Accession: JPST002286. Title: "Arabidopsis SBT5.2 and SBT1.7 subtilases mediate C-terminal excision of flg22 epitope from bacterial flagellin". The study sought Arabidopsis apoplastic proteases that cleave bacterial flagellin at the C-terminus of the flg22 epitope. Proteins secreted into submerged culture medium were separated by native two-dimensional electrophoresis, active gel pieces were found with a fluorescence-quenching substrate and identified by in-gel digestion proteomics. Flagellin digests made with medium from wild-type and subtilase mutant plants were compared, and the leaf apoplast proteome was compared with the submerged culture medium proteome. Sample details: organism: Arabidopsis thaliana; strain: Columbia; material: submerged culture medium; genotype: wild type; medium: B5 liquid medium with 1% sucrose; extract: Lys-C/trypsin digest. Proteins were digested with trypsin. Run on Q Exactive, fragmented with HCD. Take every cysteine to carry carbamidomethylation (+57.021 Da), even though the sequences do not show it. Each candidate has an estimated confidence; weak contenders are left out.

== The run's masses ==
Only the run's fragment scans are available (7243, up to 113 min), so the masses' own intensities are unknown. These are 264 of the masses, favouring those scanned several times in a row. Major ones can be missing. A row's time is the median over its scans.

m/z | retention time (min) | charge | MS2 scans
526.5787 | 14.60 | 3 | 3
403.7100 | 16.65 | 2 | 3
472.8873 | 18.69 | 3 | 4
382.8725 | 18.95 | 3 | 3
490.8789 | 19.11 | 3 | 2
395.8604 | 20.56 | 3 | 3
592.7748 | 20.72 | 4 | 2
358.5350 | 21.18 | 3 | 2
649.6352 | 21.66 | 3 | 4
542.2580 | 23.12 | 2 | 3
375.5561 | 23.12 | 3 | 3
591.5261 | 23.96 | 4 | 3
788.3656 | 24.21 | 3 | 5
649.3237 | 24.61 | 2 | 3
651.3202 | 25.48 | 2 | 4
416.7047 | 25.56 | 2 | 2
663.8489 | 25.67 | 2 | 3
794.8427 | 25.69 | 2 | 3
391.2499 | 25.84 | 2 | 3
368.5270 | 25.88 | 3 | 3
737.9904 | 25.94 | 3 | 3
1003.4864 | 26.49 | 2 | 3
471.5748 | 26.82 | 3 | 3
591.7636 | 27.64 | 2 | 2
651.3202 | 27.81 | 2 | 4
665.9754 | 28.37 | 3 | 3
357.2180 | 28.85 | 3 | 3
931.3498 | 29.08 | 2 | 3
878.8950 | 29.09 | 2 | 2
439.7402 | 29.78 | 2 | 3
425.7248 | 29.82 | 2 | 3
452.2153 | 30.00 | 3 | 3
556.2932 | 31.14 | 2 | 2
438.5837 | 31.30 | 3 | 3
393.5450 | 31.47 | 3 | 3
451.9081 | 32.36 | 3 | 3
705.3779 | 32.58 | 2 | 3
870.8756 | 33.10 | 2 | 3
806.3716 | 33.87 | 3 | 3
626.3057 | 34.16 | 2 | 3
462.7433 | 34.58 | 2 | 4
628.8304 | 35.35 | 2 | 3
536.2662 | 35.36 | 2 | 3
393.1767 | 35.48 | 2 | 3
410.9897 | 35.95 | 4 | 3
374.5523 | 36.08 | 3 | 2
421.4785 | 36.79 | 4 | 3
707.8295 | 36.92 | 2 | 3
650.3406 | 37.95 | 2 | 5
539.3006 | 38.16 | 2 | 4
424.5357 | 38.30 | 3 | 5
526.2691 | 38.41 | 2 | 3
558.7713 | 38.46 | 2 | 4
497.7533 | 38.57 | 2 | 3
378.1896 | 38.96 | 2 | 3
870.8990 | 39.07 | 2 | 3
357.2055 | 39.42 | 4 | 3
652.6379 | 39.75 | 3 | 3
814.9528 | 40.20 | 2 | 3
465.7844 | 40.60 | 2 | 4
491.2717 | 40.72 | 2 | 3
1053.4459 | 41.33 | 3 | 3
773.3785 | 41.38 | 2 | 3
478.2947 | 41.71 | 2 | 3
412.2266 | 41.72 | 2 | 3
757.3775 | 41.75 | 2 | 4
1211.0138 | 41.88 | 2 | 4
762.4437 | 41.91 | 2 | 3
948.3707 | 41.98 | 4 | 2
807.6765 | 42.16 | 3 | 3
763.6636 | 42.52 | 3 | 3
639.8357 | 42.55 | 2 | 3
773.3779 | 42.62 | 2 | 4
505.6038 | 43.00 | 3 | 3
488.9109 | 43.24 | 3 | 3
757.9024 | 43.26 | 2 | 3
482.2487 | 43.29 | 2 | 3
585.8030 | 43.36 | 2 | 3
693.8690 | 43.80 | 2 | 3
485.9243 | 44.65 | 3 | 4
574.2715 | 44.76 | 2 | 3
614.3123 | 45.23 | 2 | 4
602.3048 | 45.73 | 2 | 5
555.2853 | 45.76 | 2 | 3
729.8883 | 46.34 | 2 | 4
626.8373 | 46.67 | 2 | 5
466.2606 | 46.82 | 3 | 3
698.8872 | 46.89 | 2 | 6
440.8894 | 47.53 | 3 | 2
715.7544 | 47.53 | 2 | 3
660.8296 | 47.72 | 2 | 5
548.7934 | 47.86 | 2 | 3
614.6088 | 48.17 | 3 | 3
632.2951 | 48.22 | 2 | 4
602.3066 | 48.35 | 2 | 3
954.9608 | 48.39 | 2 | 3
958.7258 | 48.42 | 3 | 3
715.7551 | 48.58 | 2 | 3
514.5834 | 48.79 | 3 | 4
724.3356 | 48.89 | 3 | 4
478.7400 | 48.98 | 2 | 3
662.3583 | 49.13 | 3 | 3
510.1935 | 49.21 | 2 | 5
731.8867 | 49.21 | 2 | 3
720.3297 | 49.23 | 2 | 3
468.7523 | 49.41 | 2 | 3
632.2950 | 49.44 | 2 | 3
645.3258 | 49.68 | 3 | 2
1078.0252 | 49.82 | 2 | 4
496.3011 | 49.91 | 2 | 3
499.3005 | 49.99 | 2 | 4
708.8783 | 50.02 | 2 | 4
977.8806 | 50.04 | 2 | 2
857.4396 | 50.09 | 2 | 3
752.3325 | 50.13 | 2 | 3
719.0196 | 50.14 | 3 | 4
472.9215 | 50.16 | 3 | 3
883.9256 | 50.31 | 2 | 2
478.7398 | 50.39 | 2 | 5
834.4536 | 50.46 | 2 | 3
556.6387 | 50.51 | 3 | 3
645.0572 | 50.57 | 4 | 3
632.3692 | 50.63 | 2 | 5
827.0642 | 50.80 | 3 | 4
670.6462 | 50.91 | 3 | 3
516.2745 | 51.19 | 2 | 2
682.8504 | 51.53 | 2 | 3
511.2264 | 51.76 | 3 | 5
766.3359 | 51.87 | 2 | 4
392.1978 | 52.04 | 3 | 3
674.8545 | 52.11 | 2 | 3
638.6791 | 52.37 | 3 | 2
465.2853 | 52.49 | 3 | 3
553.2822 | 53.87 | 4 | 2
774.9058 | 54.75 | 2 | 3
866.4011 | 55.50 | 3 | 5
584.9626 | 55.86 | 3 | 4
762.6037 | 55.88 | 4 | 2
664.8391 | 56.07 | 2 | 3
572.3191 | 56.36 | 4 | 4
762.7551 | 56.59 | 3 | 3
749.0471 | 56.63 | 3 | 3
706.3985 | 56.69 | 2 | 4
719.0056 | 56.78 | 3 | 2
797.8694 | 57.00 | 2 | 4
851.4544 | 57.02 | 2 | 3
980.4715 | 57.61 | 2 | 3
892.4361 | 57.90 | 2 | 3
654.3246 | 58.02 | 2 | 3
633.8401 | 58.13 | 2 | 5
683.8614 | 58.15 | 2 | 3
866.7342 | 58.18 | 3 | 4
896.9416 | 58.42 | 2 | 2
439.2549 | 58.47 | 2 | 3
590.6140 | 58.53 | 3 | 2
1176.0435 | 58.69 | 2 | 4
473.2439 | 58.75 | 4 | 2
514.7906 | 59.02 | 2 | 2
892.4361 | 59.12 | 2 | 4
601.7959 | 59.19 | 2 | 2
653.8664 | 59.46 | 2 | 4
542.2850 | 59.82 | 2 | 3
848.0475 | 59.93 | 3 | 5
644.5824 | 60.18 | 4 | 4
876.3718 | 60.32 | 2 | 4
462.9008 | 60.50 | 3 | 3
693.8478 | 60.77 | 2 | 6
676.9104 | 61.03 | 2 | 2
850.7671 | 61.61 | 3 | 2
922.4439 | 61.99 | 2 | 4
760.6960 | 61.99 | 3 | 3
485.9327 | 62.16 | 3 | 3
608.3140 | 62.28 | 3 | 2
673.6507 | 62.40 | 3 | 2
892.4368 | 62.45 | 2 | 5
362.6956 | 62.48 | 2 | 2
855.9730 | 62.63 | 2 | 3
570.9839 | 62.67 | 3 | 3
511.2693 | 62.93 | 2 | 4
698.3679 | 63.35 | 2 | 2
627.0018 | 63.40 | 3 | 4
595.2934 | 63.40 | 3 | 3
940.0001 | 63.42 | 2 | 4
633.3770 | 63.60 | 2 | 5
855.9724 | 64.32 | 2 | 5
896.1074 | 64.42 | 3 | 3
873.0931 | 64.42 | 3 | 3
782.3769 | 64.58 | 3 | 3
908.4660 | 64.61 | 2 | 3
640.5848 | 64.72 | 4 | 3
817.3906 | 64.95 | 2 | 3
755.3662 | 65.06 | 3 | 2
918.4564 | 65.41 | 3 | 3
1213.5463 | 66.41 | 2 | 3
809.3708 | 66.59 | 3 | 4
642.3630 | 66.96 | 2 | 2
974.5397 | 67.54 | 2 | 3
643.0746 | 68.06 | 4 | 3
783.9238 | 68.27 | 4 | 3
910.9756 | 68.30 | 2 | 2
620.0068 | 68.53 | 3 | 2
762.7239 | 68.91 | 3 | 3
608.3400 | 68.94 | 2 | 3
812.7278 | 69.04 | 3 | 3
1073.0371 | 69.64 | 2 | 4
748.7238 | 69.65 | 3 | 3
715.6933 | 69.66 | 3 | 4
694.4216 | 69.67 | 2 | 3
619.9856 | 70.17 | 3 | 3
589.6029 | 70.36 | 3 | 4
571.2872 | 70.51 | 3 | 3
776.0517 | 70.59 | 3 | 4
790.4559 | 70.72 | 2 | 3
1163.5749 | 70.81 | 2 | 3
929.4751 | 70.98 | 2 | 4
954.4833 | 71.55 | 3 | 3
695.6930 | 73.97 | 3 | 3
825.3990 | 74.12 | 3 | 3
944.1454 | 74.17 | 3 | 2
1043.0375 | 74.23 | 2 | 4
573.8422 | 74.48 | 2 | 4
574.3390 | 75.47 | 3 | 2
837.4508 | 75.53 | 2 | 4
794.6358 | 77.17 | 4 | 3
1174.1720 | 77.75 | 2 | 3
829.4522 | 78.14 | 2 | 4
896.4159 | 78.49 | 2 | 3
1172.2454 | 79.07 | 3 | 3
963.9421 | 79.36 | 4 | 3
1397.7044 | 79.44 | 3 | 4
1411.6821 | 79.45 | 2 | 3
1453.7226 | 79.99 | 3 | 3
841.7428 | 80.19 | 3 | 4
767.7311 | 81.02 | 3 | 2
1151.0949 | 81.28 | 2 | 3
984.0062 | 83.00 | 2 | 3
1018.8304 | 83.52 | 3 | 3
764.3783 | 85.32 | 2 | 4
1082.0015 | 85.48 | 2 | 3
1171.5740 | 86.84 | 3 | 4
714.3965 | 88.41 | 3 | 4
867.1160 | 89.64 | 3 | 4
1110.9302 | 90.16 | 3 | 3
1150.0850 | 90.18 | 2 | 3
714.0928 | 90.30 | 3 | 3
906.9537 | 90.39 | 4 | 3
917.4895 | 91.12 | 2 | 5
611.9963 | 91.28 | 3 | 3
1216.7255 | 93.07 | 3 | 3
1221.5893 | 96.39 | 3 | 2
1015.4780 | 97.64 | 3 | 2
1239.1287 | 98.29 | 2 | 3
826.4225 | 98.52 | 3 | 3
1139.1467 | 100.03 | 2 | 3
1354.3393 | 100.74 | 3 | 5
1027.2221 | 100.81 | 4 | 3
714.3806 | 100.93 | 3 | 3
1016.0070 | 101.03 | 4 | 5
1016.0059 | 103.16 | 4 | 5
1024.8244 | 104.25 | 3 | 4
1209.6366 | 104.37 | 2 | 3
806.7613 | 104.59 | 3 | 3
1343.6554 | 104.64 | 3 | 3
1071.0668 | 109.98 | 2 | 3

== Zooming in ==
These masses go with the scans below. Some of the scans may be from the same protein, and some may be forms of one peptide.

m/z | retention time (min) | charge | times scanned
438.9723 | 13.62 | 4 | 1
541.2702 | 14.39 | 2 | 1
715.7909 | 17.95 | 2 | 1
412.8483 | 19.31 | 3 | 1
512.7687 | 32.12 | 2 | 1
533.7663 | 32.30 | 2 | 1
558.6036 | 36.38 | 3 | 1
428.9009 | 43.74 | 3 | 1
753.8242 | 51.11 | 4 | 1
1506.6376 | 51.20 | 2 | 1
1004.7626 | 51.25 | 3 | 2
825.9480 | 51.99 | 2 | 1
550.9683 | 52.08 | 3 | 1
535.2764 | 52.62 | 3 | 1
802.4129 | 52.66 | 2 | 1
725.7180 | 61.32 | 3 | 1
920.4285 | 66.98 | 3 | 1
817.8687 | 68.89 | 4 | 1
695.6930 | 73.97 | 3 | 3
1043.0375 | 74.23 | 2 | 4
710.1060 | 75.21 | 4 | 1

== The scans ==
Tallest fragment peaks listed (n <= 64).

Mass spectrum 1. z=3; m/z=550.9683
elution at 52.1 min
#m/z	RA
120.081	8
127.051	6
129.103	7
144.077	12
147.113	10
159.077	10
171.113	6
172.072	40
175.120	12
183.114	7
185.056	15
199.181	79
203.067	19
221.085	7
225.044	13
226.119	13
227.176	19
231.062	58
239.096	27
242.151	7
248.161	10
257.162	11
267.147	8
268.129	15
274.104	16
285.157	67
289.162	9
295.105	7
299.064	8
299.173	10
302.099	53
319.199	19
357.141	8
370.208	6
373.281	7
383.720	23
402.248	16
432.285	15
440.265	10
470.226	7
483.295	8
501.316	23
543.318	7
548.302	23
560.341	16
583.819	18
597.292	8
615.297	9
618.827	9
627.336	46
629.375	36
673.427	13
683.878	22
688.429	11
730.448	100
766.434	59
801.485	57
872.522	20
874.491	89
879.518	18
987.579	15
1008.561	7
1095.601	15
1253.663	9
Ranking: {"NGLISASELHQVLNR": "99%"}
What each peak is:
- y1, 175.120
- y2, 289.162
- y3, 402.248
- y4, 501.316
- y5, 629.375
- y6, 766.434
- y6++, 383.720
- y7, 879.518
- y7++, 440.265
- y8, 1008.561
- y9, 1095.601
- y9++, 548.302
- y10++, 583.819
- y11, 1253.663
- y11++, 627.336
- y12++, 683.878
- b2, 172.072
- b3, 285.157
- y11-NH3++, 618.827
- b3-H2O, 267.147
- b3-NH3, 268.129
- a2, 144.077
- a3, 257.162
Further peaks fit a co-eluting peptide: DDAAGLQIATK [z=2] - y1 147.113, b2 231.062, y2 248.161, b3 302.099, y3 319.199, y4 432.285, y5 560.341, y6 673.427, y7 730.448, y8 801.485, y9 872.522

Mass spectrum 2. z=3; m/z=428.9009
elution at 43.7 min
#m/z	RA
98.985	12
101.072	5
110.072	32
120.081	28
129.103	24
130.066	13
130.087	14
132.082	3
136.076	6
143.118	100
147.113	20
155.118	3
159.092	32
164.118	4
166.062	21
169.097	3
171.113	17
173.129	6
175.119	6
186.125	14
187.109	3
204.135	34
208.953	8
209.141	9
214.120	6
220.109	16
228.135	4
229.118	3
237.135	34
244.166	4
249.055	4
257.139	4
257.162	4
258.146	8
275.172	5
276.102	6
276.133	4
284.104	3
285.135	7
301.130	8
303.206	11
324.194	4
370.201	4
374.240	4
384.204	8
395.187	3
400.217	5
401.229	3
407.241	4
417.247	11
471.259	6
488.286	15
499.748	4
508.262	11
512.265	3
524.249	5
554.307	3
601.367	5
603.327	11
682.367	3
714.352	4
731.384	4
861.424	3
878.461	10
Ranking: {"GLVHFQWNVGK": "99%"}
What each peak is:
- y1, 147.113
- y2, 204.135
- y3, 303.206
- y4, 417.247
- y5, 603.327
- y6, 731.384
- y7, 878.461
- y8++, 508.262
- b2, 171.113
- b4, 407.241
- b5, 554.307
- b6, 682.367
- y1-H2O, 129.103
- y1-NH3, 130.087
- y2-H2O, 186.125
- y2-NH3, 187.109
- y4-NH3, 400.217
- y6-NH3, 714.352
- y7-NH3, 861.424
- y8-NH3++, 499.748
- a2, 143.118
- int VH-CO, 209.141
- int NV, 214.120
- int VH, 237.135
- int HF-CO, 257.139
- int FQ, 276.133
- int HF, 285.135
- int WN, 301.130
- int VHF, 384.204
- int VHFQ, 512.265
- Q immonium, 101.072
- H immonium, 110.072
- F immonium, 120.081
- W immonium, 159.092

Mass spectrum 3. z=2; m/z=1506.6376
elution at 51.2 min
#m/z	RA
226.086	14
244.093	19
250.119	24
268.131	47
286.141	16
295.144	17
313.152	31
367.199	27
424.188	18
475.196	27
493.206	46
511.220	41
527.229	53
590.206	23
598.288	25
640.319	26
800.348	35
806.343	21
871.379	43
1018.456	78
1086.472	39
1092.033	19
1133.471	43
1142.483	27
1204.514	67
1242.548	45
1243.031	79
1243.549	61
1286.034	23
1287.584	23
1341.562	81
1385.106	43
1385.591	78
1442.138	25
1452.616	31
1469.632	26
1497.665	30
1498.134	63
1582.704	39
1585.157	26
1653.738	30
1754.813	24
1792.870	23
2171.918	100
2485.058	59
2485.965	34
Ranking: {"ENPTSPSQPCCTALQHADFACLCGYK": "99%"}
What each peak is:
- y3, 367.199
- y4, 527.229
- y5, 640.319
- y6, 800.348
- y7, 871.379
- y8, 1018.456
- y9, 1133.471
- y10, 1204.514
- y11, 1341.562
- y12, 1469.632
- y13, 1582.704
- y14, 1653.738
- y15, 1754.813
- y18, 2171.918
- y18++, 1086.472
- y21++, 1242.548
- y22++, 1286.034
- y24++, 1385.106
- y25++, 1442.138
- b2, 244.093
- b22++, 1243.549
- y12-NH3, 1452.616
- b2-H2O, 226.086
- b4-H2O, 424.188
- b5-H2O, 511.220
- a3, 313.152
- parent-H2O++, 1497.665
- parent-NH3++, 1498.134
- int PTS-H2O, 268.131
- int PTS, 286.141
- int PCCTA, 590.206
- int PTSPSQ, 598.288

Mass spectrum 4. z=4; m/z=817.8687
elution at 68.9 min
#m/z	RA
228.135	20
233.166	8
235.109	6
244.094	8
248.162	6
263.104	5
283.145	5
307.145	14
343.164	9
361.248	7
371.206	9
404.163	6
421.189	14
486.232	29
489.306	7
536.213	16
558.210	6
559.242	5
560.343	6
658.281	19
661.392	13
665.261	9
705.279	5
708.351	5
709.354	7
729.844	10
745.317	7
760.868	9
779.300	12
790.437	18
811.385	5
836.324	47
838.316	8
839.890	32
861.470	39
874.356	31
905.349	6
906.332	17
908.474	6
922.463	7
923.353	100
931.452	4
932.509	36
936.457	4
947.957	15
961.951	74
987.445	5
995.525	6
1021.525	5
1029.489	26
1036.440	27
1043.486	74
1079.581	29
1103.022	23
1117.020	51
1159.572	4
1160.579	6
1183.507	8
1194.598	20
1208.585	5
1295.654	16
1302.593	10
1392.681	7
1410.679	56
Ranking: {"RVDDGDSEISLDRYGPFYFISGNEDNCK": "99%"}
What each peak is:
- y2, 307.145
- y3, 421.189
- y4, 536.213
- y5, 665.261
- y6, 779.300
- y7, 836.324
- y8, 923.353
- y9, 1036.440
- y10, 1183.507
- b3, 371.206
- b4, 486.232
- b6, 658.281
- b7, 745.317
- b8, 874.356
- b9, 987.445
- b12, 1302.593
- b13++, 729.844
- b14++, 811.385
- b15++, 839.890
- b17++, 961.951
- b18++, 1043.486
- b19++, 1117.020
- y3-NH3, 404.163
- y8-H2O, 905.349
- y8-NH3, 906.332
- b4-NH3++, 235.109
- int NE, 244.094

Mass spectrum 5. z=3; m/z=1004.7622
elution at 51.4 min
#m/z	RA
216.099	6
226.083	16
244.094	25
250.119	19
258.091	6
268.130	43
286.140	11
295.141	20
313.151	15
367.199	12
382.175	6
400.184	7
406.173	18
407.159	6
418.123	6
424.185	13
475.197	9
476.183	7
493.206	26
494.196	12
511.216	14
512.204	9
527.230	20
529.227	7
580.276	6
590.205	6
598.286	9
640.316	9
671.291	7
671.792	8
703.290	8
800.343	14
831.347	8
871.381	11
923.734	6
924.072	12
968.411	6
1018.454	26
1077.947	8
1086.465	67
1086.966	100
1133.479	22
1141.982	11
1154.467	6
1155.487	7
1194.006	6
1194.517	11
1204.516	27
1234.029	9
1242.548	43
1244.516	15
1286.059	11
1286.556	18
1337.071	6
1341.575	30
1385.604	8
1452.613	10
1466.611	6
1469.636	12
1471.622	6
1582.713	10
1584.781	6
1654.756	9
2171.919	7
Same neutral mass as scan 3, at another charge and at about the same time. Recurring here: scan 3's y9, y10, y11, y12, y13, y18, y18++ and y22++.
Ranking: {"ENPTSPSQPCCTALQHADFACLCGYK": "99%"}
What each peak is:
- y3, 367.199
- y4, 527.230
- y5, 640.316
- y6, 800.343
- y7, 871.381
- y8, 1018.454
- y9, 1133.479
- y10, 1204.516
- y11, 1341.575
- y11++, 671.291
- y12, 1469.636
- y13, 1582.713
- y18, 2171.919
- y18++, 1086.465
- y20++, 1194.006
- y22++, 1286.059
- y24+++, 923.734
- b2, 244.094
- b5, 529.227
- y12-NH3, 1452.613
- y18-NH3++, 1077.947
- y19-NH3++, 1141.982
- y21-NH3++, 1234.029
- b2-H2O, 226.083
- b4-H2O, 424.185
- b5-H2O, 511.216
- b5-NH3, 512.204
- a2, 216.099
- a3, 313.151
- int PC, 258.091
- int PTS-H2O, 268.130
- int PTS, 286.140
- int NPTS, 400.184
- int PCC, 418.123
- int PCCTA, 590.205
- int PTSPSQ, 598.286
- int PCCTAL, 703.290
- y11++ M+1, 671.792
- y24+++ M+1, 924.072
- y18++ M+1, 1086.966
- y20++ M+1, 1194.517
- y22++ M+1, 1286.556

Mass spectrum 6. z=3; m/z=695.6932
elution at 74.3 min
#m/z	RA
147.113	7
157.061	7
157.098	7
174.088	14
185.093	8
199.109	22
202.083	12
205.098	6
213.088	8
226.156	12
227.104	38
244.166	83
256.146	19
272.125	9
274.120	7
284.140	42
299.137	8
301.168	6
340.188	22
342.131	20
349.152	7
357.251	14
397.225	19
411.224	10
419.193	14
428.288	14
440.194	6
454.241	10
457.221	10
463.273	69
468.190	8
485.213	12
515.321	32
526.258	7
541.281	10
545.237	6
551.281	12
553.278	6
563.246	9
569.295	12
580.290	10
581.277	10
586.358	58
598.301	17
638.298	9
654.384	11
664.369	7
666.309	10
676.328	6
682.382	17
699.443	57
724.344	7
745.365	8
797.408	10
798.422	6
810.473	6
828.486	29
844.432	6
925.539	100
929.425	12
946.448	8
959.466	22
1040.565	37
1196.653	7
Ranking: {"NSPWLGSFGVDPELASALPK": "99%"}
What each peak is:
- y1, 147.113
- y2, 244.166
- y3, 357.251
- y4, 428.288
- y5, 515.321
- y6, 586.358
- y7, 699.443
- y8, 828.486
- y9, 925.539
- y9++, 463.273
- y10, 1040.565
- y12, 1196.653
- b2, 202.083
- b3, 299.137
- b4, 485.213
- b5, 598.301
- b9, 946.448
- y2-H2O, 226.156
- y8-H2O, 810.473
- b4-NH3, 468.190
- b5-H2O, 580.290
- b5-NH3, 581.277
- b6-NH3, 638.298
- b7-H2O, 724.344
- b9-NH3, 929.425
- a2, 174.088
- a4, 457.221
- int GV, 157.098
- int SP, 185.093
- int PE-CO, 199.109
- int FG, 205.098
- int DP, 213.088
- int PE, 227.104
- int PW-CO, 256.146
- int GVD, 272.125
- int PW, 284.140
- int PEL, 340.188
- int DPE, 342.131
- int GSFG, 349.152
- int PWL, 397.225
- int PELA, 411.224
- int FGVD, 419.193
- int PWLGS, 541.281
- int PELASA, 569.295

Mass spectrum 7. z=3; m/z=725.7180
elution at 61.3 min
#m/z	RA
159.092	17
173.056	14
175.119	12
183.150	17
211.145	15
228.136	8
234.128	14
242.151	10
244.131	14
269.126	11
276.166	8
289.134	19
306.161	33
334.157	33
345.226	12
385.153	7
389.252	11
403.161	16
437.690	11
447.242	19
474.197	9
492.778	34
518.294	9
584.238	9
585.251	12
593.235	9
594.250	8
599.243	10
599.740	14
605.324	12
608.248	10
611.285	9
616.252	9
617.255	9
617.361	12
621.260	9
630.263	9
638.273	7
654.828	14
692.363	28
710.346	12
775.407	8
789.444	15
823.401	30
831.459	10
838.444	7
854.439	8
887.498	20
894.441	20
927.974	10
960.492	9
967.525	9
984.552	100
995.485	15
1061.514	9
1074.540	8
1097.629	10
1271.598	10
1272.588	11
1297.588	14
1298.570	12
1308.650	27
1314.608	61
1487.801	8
Ranking: {"WFLLQSTSDIPGNVENVKK": "90%"}
What each peak is:
- y5, 617.361
- y8, 887.498
- y9, 984.552
- y9++, 492.778
- y10, 1097.629
- b2, 334.157
- b3, 447.242
- b6, 775.407
- y9-NH3, 967.525
- y13-NH3++, 692.363
- b9-NH3, 1061.514
- a2, 306.161
- int PGN, 269.126
- W immonium, 159.092

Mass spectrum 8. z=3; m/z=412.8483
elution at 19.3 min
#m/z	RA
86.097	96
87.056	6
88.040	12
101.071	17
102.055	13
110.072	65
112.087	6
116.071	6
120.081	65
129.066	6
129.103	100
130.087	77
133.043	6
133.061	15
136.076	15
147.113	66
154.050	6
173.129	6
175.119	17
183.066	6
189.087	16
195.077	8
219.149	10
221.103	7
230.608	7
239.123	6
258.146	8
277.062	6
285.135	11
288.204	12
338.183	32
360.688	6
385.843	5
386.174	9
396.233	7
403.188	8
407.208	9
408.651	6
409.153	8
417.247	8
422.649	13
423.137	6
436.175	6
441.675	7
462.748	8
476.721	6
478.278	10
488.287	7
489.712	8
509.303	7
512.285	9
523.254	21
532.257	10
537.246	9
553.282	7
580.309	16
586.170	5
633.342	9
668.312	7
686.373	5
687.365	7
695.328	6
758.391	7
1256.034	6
Ranking: {"M(+15.99)HFHDCFVK": "99%"}
What each peak is:
- y1, 147.113
- y4, 553.282
- y5, 668.312
- y6++, 403.188
- y7++, 476.721
- b6++, 422.649
- y1-H2O, 129.103
- y1-NH3, 130.087
- b2-CH4SO, 221.103
- int DCF, 423.137
- D immonium, 88.040
- H immonium, 110.072
- F immonium, 120.081
- C(cam) immonium, 133.043

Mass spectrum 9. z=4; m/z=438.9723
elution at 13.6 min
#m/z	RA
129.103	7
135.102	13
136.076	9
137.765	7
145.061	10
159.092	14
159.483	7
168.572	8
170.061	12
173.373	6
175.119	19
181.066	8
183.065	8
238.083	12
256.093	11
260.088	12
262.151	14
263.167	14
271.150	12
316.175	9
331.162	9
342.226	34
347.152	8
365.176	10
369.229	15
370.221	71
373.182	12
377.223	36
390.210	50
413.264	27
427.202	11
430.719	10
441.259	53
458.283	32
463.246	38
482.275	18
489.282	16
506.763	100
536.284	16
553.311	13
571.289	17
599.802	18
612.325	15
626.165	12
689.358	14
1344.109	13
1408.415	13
Ranking: {"RGGVANGESGDVERPPR": "99%"}
What each peak is:
- y1, 175.119
- y3, 369.229
- y4++, 263.167
- y6++, 377.223
- y8++, 463.246
- y9++, 506.763
- y10++, 571.289
- y11++, 599.802
- b3, 271.150
- b4, 370.221
- b5, 441.259
- b7, 612.325
- a4, 342.226
- a5, 413.264
- int SG, 145.061
- int SGD, 260.088
- int VERP, 482.275

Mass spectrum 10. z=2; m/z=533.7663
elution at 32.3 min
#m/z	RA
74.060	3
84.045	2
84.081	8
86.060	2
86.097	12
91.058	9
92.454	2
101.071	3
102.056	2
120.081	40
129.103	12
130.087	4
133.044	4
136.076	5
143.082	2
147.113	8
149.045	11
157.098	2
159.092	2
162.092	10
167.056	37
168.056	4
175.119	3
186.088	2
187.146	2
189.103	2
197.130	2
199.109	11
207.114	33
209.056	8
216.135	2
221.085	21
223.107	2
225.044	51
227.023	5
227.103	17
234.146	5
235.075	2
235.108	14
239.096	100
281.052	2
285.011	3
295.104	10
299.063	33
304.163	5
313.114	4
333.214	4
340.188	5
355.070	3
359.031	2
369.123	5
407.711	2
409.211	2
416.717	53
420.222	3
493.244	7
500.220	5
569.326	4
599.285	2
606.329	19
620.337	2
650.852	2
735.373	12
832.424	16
Ranking: {"FSPEICVSK": "95%"}
What each peak is:
- y1, 147.113
- y2, 234.146
- y3, 333.214
- y4, 493.244
- y5, 606.329
- y6, 735.373
- y7, 832.424
- y7++, 416.717
- b2, 235.108
- y1-H2O, 129.103
- y1-NH3, 130.087
- y2-H2O, 216.135
- y7-H2O++, 407.711
- a2, 207.114
- a3, 304.163
- int PEI, 340.188
- int PEIC, 500.220
- int PEICV, 599.285
- E-H2O immonium, 84.045
- K-NH3 immonium, 84.081
- L/I immonium, 86.097
- E immonium, 102.056
- F immonium, 120.081
- C(cam) immonium, 133.044

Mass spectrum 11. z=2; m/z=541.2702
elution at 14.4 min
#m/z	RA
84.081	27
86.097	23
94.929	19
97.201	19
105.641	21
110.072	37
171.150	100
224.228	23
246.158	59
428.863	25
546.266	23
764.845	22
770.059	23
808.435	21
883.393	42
Ranking: {"VVSSYNADAR": "70%", "something else": "30%"}
What each peak is:
- y2, 246.158
- y5, 546.266
- y8, 883.393
- a2, 171.150

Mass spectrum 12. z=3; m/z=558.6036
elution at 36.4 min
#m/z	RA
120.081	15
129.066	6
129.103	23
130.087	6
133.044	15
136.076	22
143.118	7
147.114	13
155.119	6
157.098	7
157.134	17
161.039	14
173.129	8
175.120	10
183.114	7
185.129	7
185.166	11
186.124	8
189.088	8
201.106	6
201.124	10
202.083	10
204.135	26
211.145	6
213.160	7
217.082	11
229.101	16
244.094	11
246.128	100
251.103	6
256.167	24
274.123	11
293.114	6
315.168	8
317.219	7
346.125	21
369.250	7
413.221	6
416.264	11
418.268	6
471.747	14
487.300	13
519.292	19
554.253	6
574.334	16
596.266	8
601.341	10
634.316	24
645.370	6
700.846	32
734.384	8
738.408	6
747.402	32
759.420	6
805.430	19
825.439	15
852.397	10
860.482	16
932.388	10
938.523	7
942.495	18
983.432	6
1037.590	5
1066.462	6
Ranking: {"CISEEIHANAMTIGK": "99%"}
What each peak is:
- y1, 147.114
- y2, 204.135
- y3, 317.219
- y4, 418.268
- y7, 734.384
- y8, 805.430
- y9, 942.495
- y9++, 471.747
- y13++, 700.846
- b2, 274.123
- y1-H2O, 129.103
- y1-NH3, 130.087
- y2-H2O, 186.124
- y4-NH3++, 201.124
- b10-H2O++, 554.253
- a1, 133.044
- a2, 246.128
- int SEE, 346.125

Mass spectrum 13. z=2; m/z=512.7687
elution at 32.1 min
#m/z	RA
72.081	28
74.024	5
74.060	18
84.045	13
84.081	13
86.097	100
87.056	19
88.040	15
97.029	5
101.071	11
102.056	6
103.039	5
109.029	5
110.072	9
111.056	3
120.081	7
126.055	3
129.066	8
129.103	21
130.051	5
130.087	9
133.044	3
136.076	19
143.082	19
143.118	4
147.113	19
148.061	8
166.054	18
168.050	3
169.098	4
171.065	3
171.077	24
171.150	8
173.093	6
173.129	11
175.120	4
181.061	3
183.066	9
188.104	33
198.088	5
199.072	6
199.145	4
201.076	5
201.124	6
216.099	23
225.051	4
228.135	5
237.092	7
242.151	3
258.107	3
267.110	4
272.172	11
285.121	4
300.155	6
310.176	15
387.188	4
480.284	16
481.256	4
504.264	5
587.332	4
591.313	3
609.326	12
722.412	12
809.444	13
Ranking: {"NTSLEGLYK": "99%"}
What each peak is:
- y1, 147.113
- y2, 310.176
- y4, 480.284
- y5, 609.326
- y6, 722.412
- y7, 809.444
- b2, 216.099
- y1-H2O, 129.103
- y1-NH3, 130.087
- y5-H2O, 591.313
- b2-H2O, 198.088
- b2-NH3, 199.072
- b3-H2O, 285.121
- a1, 87.056
- a2, 188.104
- int SL-CO, 173.129
- int SL, 201.124
- int LEG, 300.155
- int SLEG, 387.188
- T immonium, 74.060
- E-H2O immonium, 84.045
- K-NH3 immonium, 84.081
- L/I immonium, 86.097
- E immonium, 102.056
- Y immonium, 136.076

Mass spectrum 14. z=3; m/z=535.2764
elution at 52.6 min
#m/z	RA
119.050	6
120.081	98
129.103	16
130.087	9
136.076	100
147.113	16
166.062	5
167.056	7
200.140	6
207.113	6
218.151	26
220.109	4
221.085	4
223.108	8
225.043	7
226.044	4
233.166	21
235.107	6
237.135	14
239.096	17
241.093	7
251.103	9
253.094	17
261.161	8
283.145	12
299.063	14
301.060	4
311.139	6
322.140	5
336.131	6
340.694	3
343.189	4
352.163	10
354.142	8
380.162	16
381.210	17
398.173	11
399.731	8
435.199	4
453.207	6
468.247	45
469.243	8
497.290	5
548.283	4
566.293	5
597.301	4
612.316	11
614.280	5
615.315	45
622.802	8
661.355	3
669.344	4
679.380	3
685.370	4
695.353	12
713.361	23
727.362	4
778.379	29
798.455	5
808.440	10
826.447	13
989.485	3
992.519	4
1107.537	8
Ranking: {"FLVHDTLYFSYAK": "99%"}
What each peak is:
- y1, 147.113
- y2, 218.151
- y3, 381.210
- y4, 468.247
- y5, 615.315
- y6, 778.379
- y8, 992.519
- y9, 1107.537
- y10++, 622.802
- b2, 261.161
- b4, 497.290
- b5, 612.316
- b6, 713.361
- b7, 826.447
- y1-H2O, 129.103
- y1-NH3, 130.087
- y2-H2O, 200.140
- y5-H2O, 597.301
- b6-H2O, 695.353
- b7-H2O, 808.440
- a2, 233.166
- a6, 685.370
- a7, 798.455
- int FS-CO, 207.113
- int SY-CO, 223.108
- int FS, 235.107
- int VH, 237.135
- int SY, 251.103
- int HD, 253.094
- int YF-CO, 283.145
- int YF, 311.139
- int SYA, 322.140
- int HDT-H2O, 336.131
- int VHD, 352.163
- int HDT, 354.142
- int YFS-H2O, 380.162
- int YFS, 398.173
- int VHDT, 453.207
- F immonium, 120.081
- Y immonium, 136.076

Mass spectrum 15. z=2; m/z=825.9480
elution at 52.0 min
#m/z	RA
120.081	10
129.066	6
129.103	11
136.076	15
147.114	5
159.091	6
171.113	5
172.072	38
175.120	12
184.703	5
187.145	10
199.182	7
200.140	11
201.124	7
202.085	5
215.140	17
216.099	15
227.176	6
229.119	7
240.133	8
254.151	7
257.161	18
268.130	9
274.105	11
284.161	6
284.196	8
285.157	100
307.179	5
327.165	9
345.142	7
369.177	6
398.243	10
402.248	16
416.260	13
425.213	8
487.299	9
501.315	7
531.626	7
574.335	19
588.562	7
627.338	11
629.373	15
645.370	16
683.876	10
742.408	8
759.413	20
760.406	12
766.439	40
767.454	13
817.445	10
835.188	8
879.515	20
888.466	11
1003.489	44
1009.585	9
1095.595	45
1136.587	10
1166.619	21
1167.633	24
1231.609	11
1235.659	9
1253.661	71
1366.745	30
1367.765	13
Same neutral mass as scan 1, at another charge and at about the same time. Recurring here: scan 1's y4, y5, y6, y7, y9, y11, y11++ and y12++.
Ranking: {"NGLISASELHQVLNR": "99%"}
What each peak is:
- y1, 175.120
- y3, 402.248
- y4, 501.315
- y5, 629.373
- y6, 766.439
- y7, 879.515
- y9, 1095.595
- y10, 1166.619
- y11, 1253.661
- y11++, 627.338
- y12, 1366.745
- y12++, 683.876
- b2, 172.072
- b3, 285.157
- b4, 398.243
- y11-H2O, 1235.659
- y14-NH3++, 760.406
- b3-NH3, 268.130
- a3, 257.161
- parent-NH3++, 817.445
- int GL, 171.113
- int LI-CO, 199.182
- int IS, 201.124
- int LI, 227.176
- int GLI, 284.196
- y10 M+1, 1167.633

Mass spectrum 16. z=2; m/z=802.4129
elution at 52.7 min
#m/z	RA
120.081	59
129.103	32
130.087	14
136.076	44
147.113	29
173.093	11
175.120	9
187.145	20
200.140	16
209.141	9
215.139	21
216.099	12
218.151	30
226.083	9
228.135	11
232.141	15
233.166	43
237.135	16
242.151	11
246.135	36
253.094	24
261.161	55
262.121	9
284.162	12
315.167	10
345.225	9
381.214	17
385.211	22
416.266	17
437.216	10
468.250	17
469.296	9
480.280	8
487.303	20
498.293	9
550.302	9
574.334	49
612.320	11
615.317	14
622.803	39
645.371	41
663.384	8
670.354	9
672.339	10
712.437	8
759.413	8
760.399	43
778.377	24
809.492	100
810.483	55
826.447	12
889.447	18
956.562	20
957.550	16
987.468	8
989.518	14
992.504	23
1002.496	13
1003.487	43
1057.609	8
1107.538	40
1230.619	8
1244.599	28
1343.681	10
The same neutral mass as scan 14, at another charge and at about the same time. Shared peaks include scan 14's y2, y3, y4, y5, y6, y8, y9 and y10++.
Ranking: {"FLVHDTLYFSYAK": "99%"}
What each peak is:
- y1, 147.113
- y2, 218.151
- y3, 381.214
- y4, 468.250
- y5, 615.317
- y6, 778.377
- y8, 992.504
- y9, 1107.538
- y10, 1244.599
- y10++, 622.803
- y11, 1343.681
- y11++, 672.339
- b2, 261.161
- b5, 612.320
- b7, 826.447
- b8, 989.518
- y1-H2O, 129.103
- y1-NH3, 130.087
- y2-H2O, 200.140
- a2, 233.166
- F immonium, 120.081
- Y immonium, 136.076

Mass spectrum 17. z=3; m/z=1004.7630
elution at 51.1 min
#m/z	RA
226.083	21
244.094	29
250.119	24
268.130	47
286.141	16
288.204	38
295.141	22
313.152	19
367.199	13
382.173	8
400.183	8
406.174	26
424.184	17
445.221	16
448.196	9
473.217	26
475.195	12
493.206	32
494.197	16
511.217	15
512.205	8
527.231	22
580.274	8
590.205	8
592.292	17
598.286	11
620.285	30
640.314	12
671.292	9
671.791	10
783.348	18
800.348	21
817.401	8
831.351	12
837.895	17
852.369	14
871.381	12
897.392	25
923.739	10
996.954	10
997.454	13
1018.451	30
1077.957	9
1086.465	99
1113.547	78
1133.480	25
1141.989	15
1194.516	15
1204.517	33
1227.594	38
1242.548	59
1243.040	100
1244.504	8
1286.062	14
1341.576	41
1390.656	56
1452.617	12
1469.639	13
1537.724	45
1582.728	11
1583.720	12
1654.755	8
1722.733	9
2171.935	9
The same precursor as scan 5 and at about the same time. Shared peaks include that scan's y11, y11++, y12, y13, y18, y18++, y22++ and y24+++.
Ranking: {"ENPTSPSQPCCTALQHADFACLCGYK": "99%"}
What each peak is:
- y3, 367.199
- y4, 527.231
- y5, 640.314
- y6, 800.348
- y7, 871.381
- y8, 1018.451
- y9, 1133.480
- y10, 1204.517
- y11, 1341.576
- y11++, 671.292
- y12, 1469.639
- y13, 1582.728
- y18, 2171.935
- y18++, 1086.465
- y21++, 1242.548
- y22++, 1286.062
- y24+++, 923.739
- b2, 244.094
- y12-NH3, 1452.617
- y13-NH3++, 783.348
- y18-NH3++, 1077.957
- y19-NH3++, 1141.989
- b2-H2O, 226.083
- b4-H2O, 424.184
- b5-H2O, 511.217
- b5-NH3, 512.205
- a3, 313.152
- int PTS-H2O, 268.130
- int PTS, 286.141
- int NPTS, 400.183
- int PCCTA, 590.205
- int PTSPSQ, 598.286
- y11++ M+1, 671.791
- y21++ M+1, 1243.040
- y13 M+1, 1583.720
Further peaks fit a co-eluting peptide: ATYHFYNPAQNNWDLR [z=2] - y2 288.204, b4 473.217, b5 620.285, y6 817.401, b7 897.392, y9 1113.547, y10 1227.594, y11 1390.656, y12 1537.724, b14 1722.733

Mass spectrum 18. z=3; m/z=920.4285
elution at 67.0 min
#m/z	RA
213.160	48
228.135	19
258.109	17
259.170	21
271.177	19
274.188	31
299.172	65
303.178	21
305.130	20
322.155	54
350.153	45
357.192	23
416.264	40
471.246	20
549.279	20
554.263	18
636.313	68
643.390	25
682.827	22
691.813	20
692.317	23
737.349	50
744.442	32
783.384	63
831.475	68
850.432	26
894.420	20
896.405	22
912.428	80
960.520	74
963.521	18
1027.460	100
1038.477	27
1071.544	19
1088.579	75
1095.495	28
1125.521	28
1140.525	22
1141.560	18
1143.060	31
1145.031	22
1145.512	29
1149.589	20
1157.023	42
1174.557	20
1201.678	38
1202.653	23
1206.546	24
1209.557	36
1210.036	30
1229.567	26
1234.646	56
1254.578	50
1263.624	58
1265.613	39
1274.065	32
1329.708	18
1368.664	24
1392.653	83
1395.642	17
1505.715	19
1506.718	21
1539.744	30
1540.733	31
Ranking: {"VLEEVDTDRDGYINLDEFSTLCR": "99%"}
What each peak is:
- y4, 549.279
- y5, 636.313
- y6, 783.384
- y7, 912.428
- y8, 1027.460
- y9, 1140.525
- y10, 1254.578
- y18++, 1095.495
- y19++, 1145.031
- y20++, 1209.557
- y21++, 1274.065
- b2, 213.160
- b4, 471.246
- b11, 1229.567
- b13, 1505.715
- y7-H2O, 894.420
- b13 M+1, 1506.718

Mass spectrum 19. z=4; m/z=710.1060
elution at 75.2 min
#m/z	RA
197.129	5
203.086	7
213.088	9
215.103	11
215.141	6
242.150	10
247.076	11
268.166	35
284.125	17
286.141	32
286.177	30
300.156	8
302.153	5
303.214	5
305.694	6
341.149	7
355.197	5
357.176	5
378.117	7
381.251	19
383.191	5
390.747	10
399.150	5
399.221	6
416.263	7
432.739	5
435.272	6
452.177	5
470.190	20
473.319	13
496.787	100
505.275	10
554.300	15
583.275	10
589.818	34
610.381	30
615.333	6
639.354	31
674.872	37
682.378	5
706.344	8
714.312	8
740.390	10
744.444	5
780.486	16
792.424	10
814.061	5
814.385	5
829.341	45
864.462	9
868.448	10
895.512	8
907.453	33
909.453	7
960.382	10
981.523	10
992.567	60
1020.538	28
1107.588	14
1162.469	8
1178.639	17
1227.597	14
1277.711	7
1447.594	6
Ranking: {"AITLPGEGEIMDMMAVADPDAVHAVRK": "99%"}
What each peak is:
- y2, 303.214
- y4, 473.319
- y5, 610.381
- y5++, 305.694
- y7, 780.486
- y7++, 390.747
- y8, 895.512
- y9, 992.567
- y9++, 496.787
- y10, 1107.588
- y10++, 554.300
- y11, 1178.639
- y11++, 589.818
- y12, 1277.711
- y12++, 639.354
- y13++, 674.872
- y14++, 740.390
- b3, 286.177
- b7, 682.378
- b9, 868.448
- b10, 981.523
- b12, 1227.597
- b3-H2O, 268.166
- b4-H2O, 381.251
- int IT-H2O, 197.129
- int MA, 203.086
- int DP, 213.088
- int IT, 215.141
- int AVA, 242.150
- int MD, 247.076
- int PGE, 284.125
- int VAD, 286.141
- int GEI, 300.156
- int MAV, 302.153
- int PGEG, 341.149
- int AVAD, 357.176
- int MDM, 378.117
- int VADP, 383.191
- int ADPD, 399.150
- int PGEGE, 470.190
- int PGEGEI, 583.275

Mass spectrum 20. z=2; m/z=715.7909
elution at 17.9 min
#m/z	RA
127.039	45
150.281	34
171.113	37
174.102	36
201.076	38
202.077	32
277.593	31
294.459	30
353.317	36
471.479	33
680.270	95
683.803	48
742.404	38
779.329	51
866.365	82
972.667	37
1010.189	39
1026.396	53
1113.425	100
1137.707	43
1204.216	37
Ranking: {"LGM(+15.99)SCSVEDCTR": "99%"}
What each peak is:
- y5, 680.270
- y6, 779.329
- y7, 866.365
- y8, 1026.396
- y9, 1113.425
- b2, 171.113

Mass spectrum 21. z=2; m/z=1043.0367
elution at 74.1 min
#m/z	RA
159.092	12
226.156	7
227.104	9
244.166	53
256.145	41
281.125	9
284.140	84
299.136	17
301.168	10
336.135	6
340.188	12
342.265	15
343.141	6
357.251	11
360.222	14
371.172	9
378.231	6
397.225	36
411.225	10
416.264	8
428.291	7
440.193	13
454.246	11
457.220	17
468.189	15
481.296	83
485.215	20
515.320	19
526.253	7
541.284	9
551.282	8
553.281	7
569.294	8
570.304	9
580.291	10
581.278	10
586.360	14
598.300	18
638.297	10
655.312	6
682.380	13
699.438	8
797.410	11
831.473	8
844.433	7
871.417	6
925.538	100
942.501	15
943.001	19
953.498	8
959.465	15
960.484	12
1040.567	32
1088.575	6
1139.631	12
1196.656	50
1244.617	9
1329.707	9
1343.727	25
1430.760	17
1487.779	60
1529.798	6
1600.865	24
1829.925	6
Same neutral mass as scan 6, in a different charge state and at about the same time. Recurring here: scan 6's y3, y4, y5, y6, y7, y9, y10 and y12.
Ranking: {"NSPWLGSFGVDPELASALPK": "99%"}
What each peak is:
- y2, 244.166
- y3, 357.251
- y4, 428.291
- y5, 515.320
- y6, 586.360
- y7, 699.438
- y9, 925.538
- y10, 1040.567
- y11, 1139.631
- y12, 1196.656
- y13, 1343.727
- y14, 1430.760
- y15, 1487.779
- y16, 1600.865
- y18++, 942.501
- b3, 299.136
- b4, 485.215
- b5, 598.300
- y2-H2O, 226.156
- b3-H2O, 281.125
- b4-NH3, 468.189
- b5-H2O, 580.291
- b5-NH3, 581.278
- b6-NH3, 638.297
- b8-H2O, 871.417
- a4, 457.220
- a5, 570.304
- int PE, 227.104
- int PW-CO, 256.145
- int PW, 284.140
- int PEL, 340.188
- int SPW, 371.172
- int PWL, 397.225
- int PELA, 411.225
- int PWLG, 454.246
- int PELASA, 569.294
- W immonium, 159.092
- y18++ M+1, 943.001

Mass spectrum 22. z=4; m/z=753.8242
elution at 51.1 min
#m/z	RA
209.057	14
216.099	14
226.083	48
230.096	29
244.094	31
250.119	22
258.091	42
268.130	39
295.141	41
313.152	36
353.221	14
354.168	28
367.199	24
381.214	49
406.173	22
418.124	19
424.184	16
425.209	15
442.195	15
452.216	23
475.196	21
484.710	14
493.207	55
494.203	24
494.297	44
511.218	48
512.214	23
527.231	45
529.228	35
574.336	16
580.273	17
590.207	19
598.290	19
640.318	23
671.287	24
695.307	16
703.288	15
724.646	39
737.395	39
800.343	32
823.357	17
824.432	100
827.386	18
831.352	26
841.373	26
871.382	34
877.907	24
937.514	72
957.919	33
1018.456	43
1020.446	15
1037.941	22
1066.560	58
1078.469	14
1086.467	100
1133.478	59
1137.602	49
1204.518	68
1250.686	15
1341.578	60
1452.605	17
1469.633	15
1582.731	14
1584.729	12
Same neutral mass as scan 17, at another charge and at about the same time. The peaks in common include scan 17's y8, y9, y10, y11, y11++, y12, y13 and y18++.
Ranking: {"ENPTSPSQPCCTALQHADFACLCGYK": "99%"}
What each peak is:
- y3, 367.199
- y4, 527.231
- y5, 640.318
- y6, 800.343
- y7, 871.382
- y8, 1018.456
- y9, 1133.478
- y10, 1204.518
- y11, 1341.578
- y11++, 671.287
- y12, 1469.633
- y13, 1582.731
- y14++, 827.386
- y15++, 877.907
- y16++, 957.919
- y17++, 1037.941
- y18++, 1086.467
- y18+++, 724.646
- b2, 244.094
- b4, 442.195
- b5, 529.228
- b8, 841.373
- y12-NH3, 1452.605
- b2-H2O, 226.083
- b4-H2O, 424.184
- b5-H2O, 511.218
- b7-H2O, 695.307
- b8-H2O, 823.357
- a2, 216.099
- a3, 313.152
- int PC-CO, 230.096
- int PC, 258.091
- int PCC, 418.124
- int PCCTA, 590.207
- int PTSPSQ, 598.290

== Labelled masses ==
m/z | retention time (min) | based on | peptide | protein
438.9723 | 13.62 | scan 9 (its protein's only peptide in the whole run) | RGGVANGESGDVERPPR | RGGC (rests on one peptide)
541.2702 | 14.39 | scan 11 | VVSSYNADAR (uncertain) | MPA1, if the peptide is right
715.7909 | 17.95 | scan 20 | LGM(+15.99)SCSVEDCTR | CML27
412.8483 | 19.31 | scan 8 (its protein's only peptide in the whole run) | M(+15.99)HFHDCFVK | PER57 (rests on one peptide)
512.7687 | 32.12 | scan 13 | NTSLEGLYK | MPA1
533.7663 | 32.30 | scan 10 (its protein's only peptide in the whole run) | FSPEICVSK | PRP4 (rests on one peptide)
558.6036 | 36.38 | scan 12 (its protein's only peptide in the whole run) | CISEEIHANAMTIGK | At1g14010 (rests on one peptide)
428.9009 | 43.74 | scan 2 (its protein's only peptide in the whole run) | GLVHFQWNVGK | At1g18980 (rests on one peptide)
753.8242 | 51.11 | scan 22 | ENPTSPSQPCCTALQHADFACLCGYK | DIR1
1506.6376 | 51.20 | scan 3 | ENPTSPSQPCCTALQHADFACLCGYK | DIR1
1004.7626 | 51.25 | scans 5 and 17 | ENPTSPSQPCCTALQHADFACLCGYK | DIR1
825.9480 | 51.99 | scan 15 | NGLISASELHQVLNR | CML27
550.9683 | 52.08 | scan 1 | NGLISASELHQVLNR | CML27
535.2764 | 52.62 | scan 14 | FLVHDTLYFSYAK | ENODL2
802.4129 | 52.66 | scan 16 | FLVHDTLYFSYAK | ENODL2
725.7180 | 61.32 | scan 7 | WFLLQSTSDIPGNVENVKK | MPA1
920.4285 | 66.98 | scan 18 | VLEEVDTDRDGYINLDEFSTLCR | CML27
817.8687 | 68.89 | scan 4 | RVDDGDSEISLDRYGPFYFISGNEDNCK | ENODL2
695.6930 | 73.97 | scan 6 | NSPWLGSFGVDPELASALPK | DIR1
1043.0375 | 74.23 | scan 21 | NSPWLGSFGVDPELASALPK | DIR1
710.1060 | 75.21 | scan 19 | AITLPGEGEIMDMMAVADPDAVHAVRK | MPA1

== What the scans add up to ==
- Scans 1, 15, 18 and 20: 3 peptides of Probable calcium-binding protein CML27 (CML27, Q9LE22, Arabidopsis thaliana). These scans cover residues 63-85 and 105-131 of its 170 residues.
- Scans 3, 5, 6, 17, 21 and 22: 2 peptides of Putative lipid-transfer protein DIR1 (DIR1, Q8W453, Arabidopsis thaliana). These scans cover residues 47-92 of its 102 residues.
- Scans 4, 14 and 16: 2 peptides of Early nodulin-like protein 2 (ENODL2, Q9T076, Arabidopsis thaliana). These scans cover residues 56-68 and 92-119 of its 349 residues.
- Scans 7, 13 and 19: 3 peptides of Puromycin-sensitive aminopeptidase (MPA1, Q8H0S9, Arabidopsis thaliana). These scans cover residues 107-115, 628-654 and 762-780 of its 883 residues. Scan 11 may belong here too.